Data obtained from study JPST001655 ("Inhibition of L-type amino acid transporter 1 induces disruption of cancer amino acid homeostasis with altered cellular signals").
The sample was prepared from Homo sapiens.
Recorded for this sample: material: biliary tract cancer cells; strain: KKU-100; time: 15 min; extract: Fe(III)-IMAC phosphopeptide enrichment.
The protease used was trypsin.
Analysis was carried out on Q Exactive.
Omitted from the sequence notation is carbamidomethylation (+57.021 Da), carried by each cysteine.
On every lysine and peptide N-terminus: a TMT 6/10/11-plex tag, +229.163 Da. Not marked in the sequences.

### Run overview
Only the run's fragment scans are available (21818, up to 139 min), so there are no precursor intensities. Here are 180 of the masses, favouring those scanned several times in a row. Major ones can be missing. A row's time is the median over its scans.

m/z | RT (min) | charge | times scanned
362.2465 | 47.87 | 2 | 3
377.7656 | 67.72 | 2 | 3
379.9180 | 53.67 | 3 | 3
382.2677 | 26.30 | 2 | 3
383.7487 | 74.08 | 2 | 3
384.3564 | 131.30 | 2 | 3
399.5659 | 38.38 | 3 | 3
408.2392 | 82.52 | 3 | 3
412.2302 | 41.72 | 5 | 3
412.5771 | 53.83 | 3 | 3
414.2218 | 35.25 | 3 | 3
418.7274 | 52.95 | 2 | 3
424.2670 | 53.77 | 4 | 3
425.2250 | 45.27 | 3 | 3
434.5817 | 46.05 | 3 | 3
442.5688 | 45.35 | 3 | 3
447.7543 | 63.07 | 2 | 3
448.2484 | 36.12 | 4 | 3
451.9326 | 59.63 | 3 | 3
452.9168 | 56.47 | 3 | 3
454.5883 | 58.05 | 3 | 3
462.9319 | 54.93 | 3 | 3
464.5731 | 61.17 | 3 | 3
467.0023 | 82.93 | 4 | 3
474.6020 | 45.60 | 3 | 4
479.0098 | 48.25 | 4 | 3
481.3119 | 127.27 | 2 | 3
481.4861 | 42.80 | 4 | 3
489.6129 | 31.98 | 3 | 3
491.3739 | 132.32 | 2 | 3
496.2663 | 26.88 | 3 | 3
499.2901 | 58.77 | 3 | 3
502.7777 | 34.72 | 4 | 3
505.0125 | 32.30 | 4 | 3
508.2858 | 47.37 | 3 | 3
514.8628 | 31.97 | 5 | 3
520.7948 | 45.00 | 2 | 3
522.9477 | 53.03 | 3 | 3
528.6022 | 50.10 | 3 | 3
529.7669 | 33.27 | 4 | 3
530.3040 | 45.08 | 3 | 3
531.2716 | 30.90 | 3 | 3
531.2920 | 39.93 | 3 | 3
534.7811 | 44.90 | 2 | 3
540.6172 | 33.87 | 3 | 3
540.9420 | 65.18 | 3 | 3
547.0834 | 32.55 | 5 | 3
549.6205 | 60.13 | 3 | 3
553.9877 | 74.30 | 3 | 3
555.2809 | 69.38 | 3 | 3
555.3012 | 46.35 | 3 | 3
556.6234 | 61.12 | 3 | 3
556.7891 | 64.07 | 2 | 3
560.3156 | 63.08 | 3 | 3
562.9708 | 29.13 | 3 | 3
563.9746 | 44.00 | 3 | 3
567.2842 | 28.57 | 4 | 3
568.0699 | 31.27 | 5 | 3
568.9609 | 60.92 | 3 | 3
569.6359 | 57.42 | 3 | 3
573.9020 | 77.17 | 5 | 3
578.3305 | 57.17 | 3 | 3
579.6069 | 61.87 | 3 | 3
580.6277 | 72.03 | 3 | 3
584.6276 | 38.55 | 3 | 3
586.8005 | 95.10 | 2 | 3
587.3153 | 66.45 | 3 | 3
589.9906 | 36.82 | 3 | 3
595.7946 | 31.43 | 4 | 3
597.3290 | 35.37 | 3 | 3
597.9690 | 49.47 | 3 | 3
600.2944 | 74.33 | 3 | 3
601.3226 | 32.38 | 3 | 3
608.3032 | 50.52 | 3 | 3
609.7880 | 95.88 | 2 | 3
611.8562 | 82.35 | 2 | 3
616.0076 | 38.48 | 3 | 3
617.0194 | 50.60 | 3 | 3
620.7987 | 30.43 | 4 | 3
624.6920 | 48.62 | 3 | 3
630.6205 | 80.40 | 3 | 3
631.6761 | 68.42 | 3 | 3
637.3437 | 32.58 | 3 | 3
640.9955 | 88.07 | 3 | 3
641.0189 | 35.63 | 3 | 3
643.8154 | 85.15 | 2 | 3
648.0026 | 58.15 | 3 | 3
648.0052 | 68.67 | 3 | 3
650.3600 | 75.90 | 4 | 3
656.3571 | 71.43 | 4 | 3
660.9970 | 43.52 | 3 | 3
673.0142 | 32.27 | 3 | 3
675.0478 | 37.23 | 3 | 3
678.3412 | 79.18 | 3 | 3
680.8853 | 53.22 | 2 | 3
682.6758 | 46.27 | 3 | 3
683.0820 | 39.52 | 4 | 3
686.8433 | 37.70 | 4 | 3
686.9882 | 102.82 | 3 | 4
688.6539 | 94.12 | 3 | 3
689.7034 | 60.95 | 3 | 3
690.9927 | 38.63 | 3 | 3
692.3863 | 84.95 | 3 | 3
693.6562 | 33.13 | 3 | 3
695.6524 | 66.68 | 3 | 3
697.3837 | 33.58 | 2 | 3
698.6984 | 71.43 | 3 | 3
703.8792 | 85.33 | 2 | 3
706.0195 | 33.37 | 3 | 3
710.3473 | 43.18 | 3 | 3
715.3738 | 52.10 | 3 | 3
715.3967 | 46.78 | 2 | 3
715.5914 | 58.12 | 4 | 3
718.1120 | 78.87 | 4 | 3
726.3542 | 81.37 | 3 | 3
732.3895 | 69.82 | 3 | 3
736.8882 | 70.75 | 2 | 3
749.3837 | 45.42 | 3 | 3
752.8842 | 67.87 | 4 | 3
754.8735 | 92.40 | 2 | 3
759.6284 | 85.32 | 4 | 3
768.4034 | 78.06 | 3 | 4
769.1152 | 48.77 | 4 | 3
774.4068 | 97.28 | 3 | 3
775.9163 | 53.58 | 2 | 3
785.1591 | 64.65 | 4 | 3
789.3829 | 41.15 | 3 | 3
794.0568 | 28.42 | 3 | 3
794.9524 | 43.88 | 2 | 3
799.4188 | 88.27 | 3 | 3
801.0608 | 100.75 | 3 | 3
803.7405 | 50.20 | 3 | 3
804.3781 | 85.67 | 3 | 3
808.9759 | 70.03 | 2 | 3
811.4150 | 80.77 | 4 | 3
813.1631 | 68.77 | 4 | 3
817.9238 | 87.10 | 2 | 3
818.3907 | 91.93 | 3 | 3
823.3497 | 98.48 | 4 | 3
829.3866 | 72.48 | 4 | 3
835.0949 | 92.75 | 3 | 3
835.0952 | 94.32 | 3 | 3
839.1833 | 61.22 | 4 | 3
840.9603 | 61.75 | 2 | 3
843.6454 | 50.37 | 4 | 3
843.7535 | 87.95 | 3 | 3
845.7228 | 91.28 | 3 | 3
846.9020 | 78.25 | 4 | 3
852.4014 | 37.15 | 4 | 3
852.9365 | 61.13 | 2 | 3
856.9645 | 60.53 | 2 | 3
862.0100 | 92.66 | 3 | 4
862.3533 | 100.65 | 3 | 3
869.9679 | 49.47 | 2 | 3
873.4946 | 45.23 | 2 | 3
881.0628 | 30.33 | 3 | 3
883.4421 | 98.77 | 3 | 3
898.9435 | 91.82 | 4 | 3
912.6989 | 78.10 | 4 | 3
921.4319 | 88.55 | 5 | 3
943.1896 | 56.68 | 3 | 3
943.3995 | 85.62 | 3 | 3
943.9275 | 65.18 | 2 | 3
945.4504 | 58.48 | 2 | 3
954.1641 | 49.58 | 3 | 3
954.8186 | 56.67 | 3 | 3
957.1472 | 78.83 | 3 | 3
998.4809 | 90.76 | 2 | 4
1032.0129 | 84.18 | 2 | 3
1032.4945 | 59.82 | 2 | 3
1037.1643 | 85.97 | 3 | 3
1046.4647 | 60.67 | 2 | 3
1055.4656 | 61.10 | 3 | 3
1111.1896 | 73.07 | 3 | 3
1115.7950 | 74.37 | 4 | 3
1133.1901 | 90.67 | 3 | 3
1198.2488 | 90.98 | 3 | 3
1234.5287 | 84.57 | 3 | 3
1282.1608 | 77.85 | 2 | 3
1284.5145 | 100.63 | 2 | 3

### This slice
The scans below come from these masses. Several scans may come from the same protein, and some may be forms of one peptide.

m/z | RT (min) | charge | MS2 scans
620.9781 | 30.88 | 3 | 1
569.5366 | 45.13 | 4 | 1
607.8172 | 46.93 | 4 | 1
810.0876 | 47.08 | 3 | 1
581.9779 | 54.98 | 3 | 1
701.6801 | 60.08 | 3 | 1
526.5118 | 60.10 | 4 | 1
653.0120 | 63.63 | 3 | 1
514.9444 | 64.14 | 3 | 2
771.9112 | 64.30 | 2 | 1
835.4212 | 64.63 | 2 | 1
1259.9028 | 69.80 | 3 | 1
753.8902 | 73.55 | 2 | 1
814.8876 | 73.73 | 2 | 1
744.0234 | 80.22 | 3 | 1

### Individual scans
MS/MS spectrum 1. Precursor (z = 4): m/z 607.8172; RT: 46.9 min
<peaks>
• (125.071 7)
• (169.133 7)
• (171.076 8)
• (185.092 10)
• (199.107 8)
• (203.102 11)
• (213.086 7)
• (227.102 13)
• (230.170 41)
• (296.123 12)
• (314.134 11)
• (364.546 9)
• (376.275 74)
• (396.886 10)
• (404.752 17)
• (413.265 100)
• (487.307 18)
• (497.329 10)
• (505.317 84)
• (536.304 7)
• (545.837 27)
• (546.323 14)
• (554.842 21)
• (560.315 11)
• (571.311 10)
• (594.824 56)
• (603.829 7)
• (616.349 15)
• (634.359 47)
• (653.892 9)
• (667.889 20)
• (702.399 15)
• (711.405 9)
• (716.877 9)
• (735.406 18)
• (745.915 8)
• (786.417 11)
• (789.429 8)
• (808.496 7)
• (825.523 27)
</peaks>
Peptide matches:
  RSRLT(+79.97)PVSPESSSTEEK, 85%
  RS(+79.97)RLTPVSPESSSTEEK, 10%
The fragments leave the site open.
Peak labels for the leading candidate:
185.092 → SP internal
199.107 → PE-28 internal
227.102 → PE internal
230.170 → cleaved tag
296.123 → SPE-18 internal
314.134 → SPE internal
376.275 → y1
413.265 → b5-98^2
487.307 → y2-18
505.317 → y2
554.842 → b8-98^2
560.315 → b7^2
594.824 → b8-18^2
603.829 → b8^2
616.349 → y3-18
634.359 → y3
667.889 → b10-98^2
711.405 → b11-98^2
716.877 → b10^2
735.406 → y4
825.523 → b5-98

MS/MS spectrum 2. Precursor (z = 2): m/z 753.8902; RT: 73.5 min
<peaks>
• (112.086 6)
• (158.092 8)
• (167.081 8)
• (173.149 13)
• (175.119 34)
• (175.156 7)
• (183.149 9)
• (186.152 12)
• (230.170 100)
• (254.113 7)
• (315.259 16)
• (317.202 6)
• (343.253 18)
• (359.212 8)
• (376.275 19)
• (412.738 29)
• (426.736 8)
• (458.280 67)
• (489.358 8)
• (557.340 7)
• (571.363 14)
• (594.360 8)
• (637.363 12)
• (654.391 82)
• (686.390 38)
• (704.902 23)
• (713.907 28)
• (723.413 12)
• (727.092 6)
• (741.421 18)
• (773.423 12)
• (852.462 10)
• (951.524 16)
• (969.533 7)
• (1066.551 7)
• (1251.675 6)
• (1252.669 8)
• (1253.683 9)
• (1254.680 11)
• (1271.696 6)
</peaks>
Peptide matches:
  LDIDS(+79.97)PPITAR, 99%
Peak labels:
112.086 → R-17 immonium
158.092 → y1-17
175.119 → y1
230.170 → cleaved tag
315.259 → a1
343.253 → b1
458.280 → b2
557.340 → y5
571.363 → b3
637.363 → y6-17
654.391 → y6
686.390 → b4
704.902 → precursor-98^2
723.413 → y7-98
852.462 → b6-98
951.524 → y9-98
1066.551 → y10-98

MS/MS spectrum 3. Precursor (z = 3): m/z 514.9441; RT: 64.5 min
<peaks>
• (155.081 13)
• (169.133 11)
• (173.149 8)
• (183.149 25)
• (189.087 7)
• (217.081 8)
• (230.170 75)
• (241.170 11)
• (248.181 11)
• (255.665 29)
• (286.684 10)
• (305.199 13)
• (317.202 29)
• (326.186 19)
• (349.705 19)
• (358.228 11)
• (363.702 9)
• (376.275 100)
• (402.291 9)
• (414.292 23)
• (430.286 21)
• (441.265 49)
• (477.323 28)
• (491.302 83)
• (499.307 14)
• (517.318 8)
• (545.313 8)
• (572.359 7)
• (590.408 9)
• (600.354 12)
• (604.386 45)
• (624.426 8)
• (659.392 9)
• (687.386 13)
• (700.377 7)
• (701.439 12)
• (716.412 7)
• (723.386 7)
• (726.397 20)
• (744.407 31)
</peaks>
Peptide matches:
  SIST(+79.97)SGPLDK, 45%
  SISTS(+79.97)GPLDK, 45%
  SIS(+79.97)TSGPLDK, 10%
The fragments leave the site open.
Peak labels for the leading candidate:
155.081 → GP internal
230.170 → cleaved tag
317.202 → b1
376.275 → y1
402.291 → a2
430.286 → b2
491.302 → y2
499.307 → b3-18
517.318 → b3
600.354 → b4-98
604.386 → y3
687.386 → b5-98
701.439 → y4
744.407 → b6-98

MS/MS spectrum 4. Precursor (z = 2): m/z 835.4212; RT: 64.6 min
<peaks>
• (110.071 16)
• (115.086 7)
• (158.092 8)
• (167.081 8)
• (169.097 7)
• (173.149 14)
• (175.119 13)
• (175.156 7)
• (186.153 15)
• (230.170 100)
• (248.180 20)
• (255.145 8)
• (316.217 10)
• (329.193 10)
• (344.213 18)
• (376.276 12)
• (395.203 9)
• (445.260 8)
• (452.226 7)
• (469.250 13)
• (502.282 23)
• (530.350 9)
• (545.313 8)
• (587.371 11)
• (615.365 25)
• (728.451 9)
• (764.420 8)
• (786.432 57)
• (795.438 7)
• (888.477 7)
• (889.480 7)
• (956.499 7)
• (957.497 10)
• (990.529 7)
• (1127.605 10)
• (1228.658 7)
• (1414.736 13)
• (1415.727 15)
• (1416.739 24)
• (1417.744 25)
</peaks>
Peptide matches:
  NTGIICTIGPAS(+79.97)R via the M+1 peak, 70%
  NTGIICT(+79.97)IGPASR via the M+1 peak, 25%
The fragments leave the site open.
Peak labels for the leading candidate:
158.092 → y1-17
175.119 → y1
230.170 → cleaved tag
316.217 → a1
344.213 → b1
445.260 → b2
469.250 → y5-98
502.282 → b3
587.371 → a4
615.365 → b4
728.451 → b5
888.477 → b6
889.480 → b6 M+1
956.499 → y9-98
957.497 → y9-98 M+1

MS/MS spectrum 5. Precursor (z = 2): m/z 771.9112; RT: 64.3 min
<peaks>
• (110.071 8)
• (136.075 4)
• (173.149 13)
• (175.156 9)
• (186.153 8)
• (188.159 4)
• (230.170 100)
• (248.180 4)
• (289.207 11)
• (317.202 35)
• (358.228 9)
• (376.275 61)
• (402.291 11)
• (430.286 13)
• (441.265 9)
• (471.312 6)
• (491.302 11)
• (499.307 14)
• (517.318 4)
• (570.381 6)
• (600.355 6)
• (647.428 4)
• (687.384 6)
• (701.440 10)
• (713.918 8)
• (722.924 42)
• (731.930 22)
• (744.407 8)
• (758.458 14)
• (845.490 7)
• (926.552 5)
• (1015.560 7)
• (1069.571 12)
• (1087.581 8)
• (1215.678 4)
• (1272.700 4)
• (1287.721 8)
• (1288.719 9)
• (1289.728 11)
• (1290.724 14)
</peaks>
Peptide matches:
  SIST(+79.97)SGPLDK, 65%
  SIS(+79.97)TSGPLDK, 25%
  SISTS(+79.97)GPLDK, 10%
The fragments leave the site open.
Peak labels for the leading candidate:
230.170 → cleaved tag
289.207 → a1
317.202 → b1
376.275 → y1
402.291 → a2
430.286 → b2
491.302 → y2
499.307 → b3-18
517.318 → b3
600.355 → b4-98
687.384 → b5-98
701.440 → y4
722.924 → precursor-98^2
744.407 → b6-98
758.458 → y5
845.490 → y6
1015.560 → y8-98
1069.571 → b9-98

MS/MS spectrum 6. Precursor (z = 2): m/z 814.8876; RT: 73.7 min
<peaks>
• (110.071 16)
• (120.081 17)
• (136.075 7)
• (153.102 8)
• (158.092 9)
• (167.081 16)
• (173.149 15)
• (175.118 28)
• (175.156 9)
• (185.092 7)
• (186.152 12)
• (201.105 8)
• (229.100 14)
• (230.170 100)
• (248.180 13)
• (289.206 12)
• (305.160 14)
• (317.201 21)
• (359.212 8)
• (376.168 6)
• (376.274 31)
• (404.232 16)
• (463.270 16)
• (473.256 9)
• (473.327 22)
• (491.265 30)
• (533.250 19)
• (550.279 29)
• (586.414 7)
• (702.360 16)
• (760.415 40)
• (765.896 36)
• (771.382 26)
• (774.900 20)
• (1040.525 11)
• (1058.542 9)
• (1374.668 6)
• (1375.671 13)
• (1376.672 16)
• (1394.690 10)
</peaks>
Peptide matches:
  SSSPNS(+79.97)PLPMFR, 98%
Peak labels:
120.081 → F immonium
158.092 → y1-17
167.081 → SP-18 internal
175.118 → y1
185.092 → SP internal
201.105 → PM-28 internal
229.100 → PM internal
230.170 → cleaved tag
289.206 → a1
305.160 → y2-17
317.201 → b1
376.168 → PMF internal
404.232 → b2
463.270 → a3
473.256 → b3-18
491.265 → b3
533.250 → y4-17
550.279 → y4
702.360 → b5
760.415 → y6
765.896 → precursor-98^2
771.382 → b6-98
1040.525 → y9-98

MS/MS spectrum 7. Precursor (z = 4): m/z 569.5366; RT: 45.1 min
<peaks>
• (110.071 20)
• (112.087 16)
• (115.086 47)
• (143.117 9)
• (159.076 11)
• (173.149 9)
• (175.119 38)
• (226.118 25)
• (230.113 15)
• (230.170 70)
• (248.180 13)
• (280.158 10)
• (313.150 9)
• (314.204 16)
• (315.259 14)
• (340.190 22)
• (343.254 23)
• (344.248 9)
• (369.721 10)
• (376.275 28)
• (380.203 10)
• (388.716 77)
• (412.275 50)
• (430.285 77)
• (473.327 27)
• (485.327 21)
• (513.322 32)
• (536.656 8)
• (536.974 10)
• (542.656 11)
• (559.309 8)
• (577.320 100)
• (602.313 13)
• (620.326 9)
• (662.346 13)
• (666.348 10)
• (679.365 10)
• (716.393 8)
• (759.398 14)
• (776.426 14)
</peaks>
Peptide matches:
  LSM(+15.99)PQSAAVSTT(+79.97)PPHNRR, 30%
  LSM(+15.99)PQS(+79.97)AAVSTTPPHNRR, 30%
  LSM(+15.99)PQSAAVS(+79.97)TTPPHNRR, 20%
  LSM(+15.99)PQSAAVST(+79.97)TPPHNRR, 10%
The fragments leave the site open.
Peak labels for the leading candidate:
110.071 → H immonium
112.087 → R-17 immonium
159.076 → SA internal
175.119 → y1
226.118 → PQ internal
230.113 → SAA internal
230.170 → cleaved tag
313.150 → PQS internal
315.259 → a1
340.190 → y5^2
343.254 → b1
380.203 → y6-17^2
388.716 → y6^2
412.275 → b2-18
430.285 → b2
513.322 → b3-64
559.309 → b3-18
577.320 → b3
602.313 → PPHNR internal
662.346 → y5-17
759.398 → y6-17
776.426 → y6

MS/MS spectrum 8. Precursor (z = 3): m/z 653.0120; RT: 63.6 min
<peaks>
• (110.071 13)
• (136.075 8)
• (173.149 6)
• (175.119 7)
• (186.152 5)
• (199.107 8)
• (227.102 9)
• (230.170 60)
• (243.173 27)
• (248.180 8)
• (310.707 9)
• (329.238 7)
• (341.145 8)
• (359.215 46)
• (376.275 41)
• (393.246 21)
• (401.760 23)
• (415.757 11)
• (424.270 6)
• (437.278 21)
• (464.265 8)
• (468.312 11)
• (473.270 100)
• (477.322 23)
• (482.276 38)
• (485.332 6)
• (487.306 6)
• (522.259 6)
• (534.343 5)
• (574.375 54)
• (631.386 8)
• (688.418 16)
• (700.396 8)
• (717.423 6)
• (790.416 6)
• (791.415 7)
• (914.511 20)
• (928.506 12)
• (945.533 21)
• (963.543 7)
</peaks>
Peptide matches:
  VRYS(+79.97)LDPENPTK, 99%
Peak labels:
136.075 → Y immonium
199.107 → PT internal
227.102 → PE internal
230.170 → cleaved tag
243.173 → b2^2
329.238 → b1
341.145 → PEN internal
359.215 → b4-98^2
376.275 → y1
415.757 → b5-98^2
468.312 → b2-17
473.270 → b6-98^2
477.322 → y2
522.259 → b6^2
574.375 → y3
688.418 → y4
717.423 → b4-98
914.511 → y6
945.533 → b6-98

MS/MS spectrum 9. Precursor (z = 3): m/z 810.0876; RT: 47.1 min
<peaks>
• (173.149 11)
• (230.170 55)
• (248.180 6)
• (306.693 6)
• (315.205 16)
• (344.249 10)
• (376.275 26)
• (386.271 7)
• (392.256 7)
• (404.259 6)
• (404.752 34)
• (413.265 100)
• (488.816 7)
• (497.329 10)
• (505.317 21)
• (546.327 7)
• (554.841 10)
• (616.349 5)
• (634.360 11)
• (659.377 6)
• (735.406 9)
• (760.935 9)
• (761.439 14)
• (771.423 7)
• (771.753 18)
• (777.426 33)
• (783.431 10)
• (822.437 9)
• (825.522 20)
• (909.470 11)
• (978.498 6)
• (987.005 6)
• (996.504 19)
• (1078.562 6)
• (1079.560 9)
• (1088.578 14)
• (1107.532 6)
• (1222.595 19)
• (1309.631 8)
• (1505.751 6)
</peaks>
Same neutral mass as scan 1, at another charge and at about the same time. The peaks in common include scan 1's y1, y2, y3 and y4.
Peptide matches:
  RSRLT(+79.97)PVSPESSSTEEK, 99%
Peak labels:
230.170 → cleaved tag
306.693 → b3-17^2
315.205 → b3^2
376.275 → y1
386.271 → b1
413.265 → b5-98^2
505.317 → y2
554.841 → b8-98^2
616.349 → y3-18
634.360 → y3
735.406 → y4
777.426 → precursor-98^3
822.437 → y5
825.522 → b5-98
909.470 → y6
996.504 → y7
1107.532 → y8-18
1222.595 → y9
1309.631 → y10
1505.751 → y12

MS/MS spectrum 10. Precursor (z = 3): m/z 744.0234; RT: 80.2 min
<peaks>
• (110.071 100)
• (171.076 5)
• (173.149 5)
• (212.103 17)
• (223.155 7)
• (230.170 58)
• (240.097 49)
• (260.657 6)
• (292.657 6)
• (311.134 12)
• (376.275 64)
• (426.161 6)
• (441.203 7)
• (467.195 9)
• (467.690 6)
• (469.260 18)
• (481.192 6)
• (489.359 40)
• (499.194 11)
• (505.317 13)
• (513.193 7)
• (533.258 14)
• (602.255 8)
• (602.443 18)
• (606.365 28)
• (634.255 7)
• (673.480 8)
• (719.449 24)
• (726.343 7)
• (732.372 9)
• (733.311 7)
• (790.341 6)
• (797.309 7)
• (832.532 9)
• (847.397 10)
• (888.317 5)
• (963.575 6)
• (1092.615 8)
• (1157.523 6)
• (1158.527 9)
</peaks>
Peptide matches:
  M(+15.99)SS(+79.97)PCHIEMILTEK, 80%
  M(+15.99)S(+79.97)SPCHIEMILTEK, 20%
The fragments leave the site open.
Peak labels for the leading candidate:
110.071 → H immonium
230.170 → cleaved tag
376.275 → y1
505.317 → y2
513.193 → b6^2
533.258 → b3-98
606.365 → y3
634.255 → b8^2
719.449 → y4
790.341 → b5-98
832.532 → y5
888.317 → b5
963.575 → y6
1092.615 → y7

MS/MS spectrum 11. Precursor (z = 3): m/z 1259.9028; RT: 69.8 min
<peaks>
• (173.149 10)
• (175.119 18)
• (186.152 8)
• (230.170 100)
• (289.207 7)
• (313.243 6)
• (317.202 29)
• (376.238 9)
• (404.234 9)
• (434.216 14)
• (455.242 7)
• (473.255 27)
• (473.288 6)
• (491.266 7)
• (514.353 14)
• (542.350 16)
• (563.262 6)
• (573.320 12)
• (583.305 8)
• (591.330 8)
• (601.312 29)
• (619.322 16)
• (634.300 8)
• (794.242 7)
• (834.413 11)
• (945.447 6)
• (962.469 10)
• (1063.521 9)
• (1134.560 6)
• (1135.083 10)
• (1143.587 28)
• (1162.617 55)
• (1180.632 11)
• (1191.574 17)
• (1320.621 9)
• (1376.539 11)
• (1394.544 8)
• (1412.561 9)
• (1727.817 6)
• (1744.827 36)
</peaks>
Peptide matches:
  SSSQPS(+79.97)SCCSDPSKPGGNVEGATQSLAEQMR, 45%
  SSSQPSS(+79.97)CCSDPSKPGGNVEGATQSLAEQMR, 30%
  SSSQPSSCCS(+79.97)DPSKPGGNVEGATQSLAEQMR, 15%
The fragments leave the site open.
Peak labels for the leading candidate:
175.119 → y1
230.170 → cleaved tag
289.207 → a1
317.202 → b1
376.238 → a2
404.234 → b2
434.216 → y3
473.255 → b3-18
491.266 → b3
542.350 → PSK internal
563.262 → y4
591.330 → a4
601.312 → b4-18
619.322 → b4
634.300 → y5
834.413 → y7
945.447 → y8-17
962.469 → y8
1063.521 → y9
1134.560 → y10
1135.083 → y20-17^2
1143.587 → y20^2
1191.574 → y11
1320.621 → y12
1394.544 → b11-98
1727.817 → y17-17
1744.827 → y17

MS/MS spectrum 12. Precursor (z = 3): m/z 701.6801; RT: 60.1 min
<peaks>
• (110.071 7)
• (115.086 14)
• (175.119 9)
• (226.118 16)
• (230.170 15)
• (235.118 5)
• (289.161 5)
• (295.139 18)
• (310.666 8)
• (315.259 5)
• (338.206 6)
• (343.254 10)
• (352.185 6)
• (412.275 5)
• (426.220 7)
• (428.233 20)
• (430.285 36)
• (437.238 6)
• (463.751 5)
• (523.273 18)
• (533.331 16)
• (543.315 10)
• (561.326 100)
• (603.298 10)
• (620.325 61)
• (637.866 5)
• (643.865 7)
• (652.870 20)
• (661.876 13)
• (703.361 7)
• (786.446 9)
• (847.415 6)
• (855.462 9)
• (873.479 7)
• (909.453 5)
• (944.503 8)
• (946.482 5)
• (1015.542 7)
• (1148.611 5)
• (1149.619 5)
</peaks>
Peptide matches:
  LSMPQSAAVSTT(+79.97)PPHNR, 95%
Peak labels:
110.071 → H immonium
175.119 → y1
226.118 → PQ internal
230.170 → cleaved tag
235.118 → PH internal
289.161 → y2
310.666 → y5^2
315.259 → a1
343.254 → b1
352.185 → y6-98^2
412.275 → b2-18
426.220 → y3
430.285 → b2
523.273 → y4
533.331 → a3
543.315 → b3-18
561.326 → b3
603.298 → y5-17
620.325 → y5
703.361 → y6-98
855.462 → b6-18
944.503 → b7
1015.542 → b8

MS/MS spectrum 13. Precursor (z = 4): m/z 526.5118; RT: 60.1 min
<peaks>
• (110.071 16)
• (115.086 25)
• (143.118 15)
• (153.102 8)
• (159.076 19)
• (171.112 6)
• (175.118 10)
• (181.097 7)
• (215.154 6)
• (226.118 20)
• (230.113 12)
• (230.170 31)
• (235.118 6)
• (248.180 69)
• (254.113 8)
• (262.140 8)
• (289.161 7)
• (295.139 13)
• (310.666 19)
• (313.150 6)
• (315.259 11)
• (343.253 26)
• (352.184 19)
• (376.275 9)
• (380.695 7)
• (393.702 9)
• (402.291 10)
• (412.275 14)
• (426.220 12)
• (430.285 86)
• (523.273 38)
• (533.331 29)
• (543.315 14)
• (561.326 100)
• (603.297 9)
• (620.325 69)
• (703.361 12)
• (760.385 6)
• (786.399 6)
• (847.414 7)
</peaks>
Same neutral mass as scan 12, in a different charge state and at about the same time. Recurring here: scan 12's b2, b3, y1, y2, y3, y4, y5 and y5^2.
Peptide matches:
  LSMPQSAAVSTT(+79.97)PPHNR, 98%
Peak labels:
110.071 → H immonium
143.118 → AV-28 internal
159.076 → SA internal
171.112 → AV internal
175.118 → y1
226.118 → PQ internal
230.113 → SAA internal
230.170 → cleaved tag
235.118 → PH internal
262.140 → y4^2
289.161 → y2
295.139 → PQS-18 internal
310.666 → y5^2
313.150 → PQS internal
315.259 → a1
343.253 → b1
352.184 → y6-98^2
402.291 → a2
412.275 → b2-18
426.220 → y3
430.285 → b2
523.273 → y4
533.331 → a3
543.315 → b3-18
561.326 → b3
603.297 → y5-17
620.325 → y5
703.361 → y6-98

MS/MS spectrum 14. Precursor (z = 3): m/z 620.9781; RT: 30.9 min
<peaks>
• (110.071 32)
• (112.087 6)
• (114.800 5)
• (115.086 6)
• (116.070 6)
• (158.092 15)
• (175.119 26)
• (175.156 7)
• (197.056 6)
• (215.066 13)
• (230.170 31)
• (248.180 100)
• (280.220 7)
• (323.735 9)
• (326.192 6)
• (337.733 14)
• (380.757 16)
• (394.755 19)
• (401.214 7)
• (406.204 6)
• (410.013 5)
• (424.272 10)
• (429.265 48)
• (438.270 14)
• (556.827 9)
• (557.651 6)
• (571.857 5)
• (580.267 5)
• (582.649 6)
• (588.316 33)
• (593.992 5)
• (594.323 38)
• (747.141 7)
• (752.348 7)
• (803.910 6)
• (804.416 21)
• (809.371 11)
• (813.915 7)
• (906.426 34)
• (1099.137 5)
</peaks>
Peptide matches:
  KSNS(+79.97)PGTASSGSSR, 99%
Peak labels:
112.087 → R-17 immonium
158.092 → y1-17
175.119 → y1
230.170 → cleaved tag
337.733 → b2^2
394.755 → b3^2
406.204 → y4
429.265 → b4-98^2
556.827 → b7-98^2
580.267 → y6
588.316 → precursor-98^3
752.348 → y8
809.371 → y9
906.426 → y10

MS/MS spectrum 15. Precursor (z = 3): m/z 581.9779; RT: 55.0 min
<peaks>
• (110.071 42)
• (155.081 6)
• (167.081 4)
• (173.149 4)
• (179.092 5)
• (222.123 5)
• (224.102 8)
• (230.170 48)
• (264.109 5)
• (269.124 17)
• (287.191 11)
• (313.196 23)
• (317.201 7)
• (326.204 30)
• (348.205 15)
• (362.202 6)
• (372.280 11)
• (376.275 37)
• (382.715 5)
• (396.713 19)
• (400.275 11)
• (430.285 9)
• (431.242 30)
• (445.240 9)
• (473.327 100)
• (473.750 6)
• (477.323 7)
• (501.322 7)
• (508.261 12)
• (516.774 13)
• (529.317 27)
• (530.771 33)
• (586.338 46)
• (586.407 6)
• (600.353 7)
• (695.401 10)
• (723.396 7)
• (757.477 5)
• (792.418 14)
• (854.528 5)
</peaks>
Peptide matches:
  GIEGHS(+79.97)PGNLPK, 99%
Peak labels:
110.071 → H immonium
155.081 → PG internal
230.170 → cleaved tag
269.124 → PGN internal
287.191 → b1
362.202 → b5^2
372.280 → a2
376.275 → y1
396.713 → b6-98^2
400.275 → b2
445.240 → b7-98^2
473.327 → y2
473.750 → b8-98^2
501.322 → a3
529.317 → b3
530.771 → b9-98^2
586.338 → b4
586.407 → y3
695.401 → a5
723.396 → b5
757.477 → y5
792.418 → b6-98
854.528 → y6

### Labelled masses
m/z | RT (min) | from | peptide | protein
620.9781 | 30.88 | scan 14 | KSNS(+79.97)PGTASSGSSR | ZC2HC1A
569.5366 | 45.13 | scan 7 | LSM(+15.99)PQSAAVSTT(+79.97)PPHNRR (site uncertain) | RALGAPB
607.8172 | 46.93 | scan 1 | RSRLT(+79.97)PVSPESSSTEEK (site uncertain) | SQSTM1
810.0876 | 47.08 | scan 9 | RSRLT(+79.97)PVSPESSSTEEK | SQSTM1
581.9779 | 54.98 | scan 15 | GIEGHS(+79.97)PGNLPK | ZC2HC1A
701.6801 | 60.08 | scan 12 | LSMPQSAAVSTT(+79.97)PPHNR | RALGAPB
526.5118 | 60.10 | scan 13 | LSMPQSAAVSTT(+79.97)PPHNR | RALGAPB
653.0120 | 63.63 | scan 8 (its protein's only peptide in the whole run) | VRYS(+79.97)LDPENPTK | RPL17 (rests on one peptide)
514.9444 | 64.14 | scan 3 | SIST(+79.97)SGPLDK (site uncertain) | DENND4A
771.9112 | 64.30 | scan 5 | SIST(+79.97)SGPLDK (site uncertain) | DENND4A
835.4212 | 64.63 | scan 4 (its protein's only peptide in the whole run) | NTGIICTIGPAS(+79.97)R via the M+1 peak (site uncertain) | PKM (rests on one peptide)
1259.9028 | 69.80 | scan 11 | SSSQPS(+79.97)SCCSDPSKPGGNVEGATQSLAEQMR (site uncertain) | SQSTM1
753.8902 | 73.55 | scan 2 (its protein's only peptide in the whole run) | LDIDS(+79.97)PPITAR | PKM (rests on one peptide)
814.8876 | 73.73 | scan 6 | SSSPNS(+79.97)PLPMFR | DENND4A
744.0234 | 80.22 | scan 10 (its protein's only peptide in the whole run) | M(+15.99)SS(+79.97)PCHIEMILTEK (site uncertain) | RPL17 (rests on one peptide)

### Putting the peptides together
- Scans 1, 9 and 11: 2 peptides of Sequestosome-1 (SQSTM1, Q13501). These scans cover residues 265-312 of its 440 residues.
- Scans 2 and 4: 2 peptides of Pyruvate kinase PKM (PKM, P14618). These scans cover residues 33-56 of its 531 residues.
- Scans 3, 5 and 6: 2 peptides of C-myc promoter-binding protein (DENND4A, Q7Z401). These scans cover residues 726-737 and 1587-1596 of its 1863 residues.
- Scans 7, 12 and 13: 2 peptides of Ral GTPase-activating protein subunit beta (RALGAPB, Q86X10). These scans cover residues 368-385 of its 1494 residues.
- Scans 8 and 10: 2 peptides of Large ribosomal subunit protein uL22 (RPL17, P18621). These scans cover residues 2-13 and 140-153 of its 184 residues.
- Scans 14 and 15: 2 peptides of Zinc finger C2HC domain-containing protein 1A (ZC2HC1A, Q96GY0). These scans cover residues 176-189 and 287-298 of its 325 residues.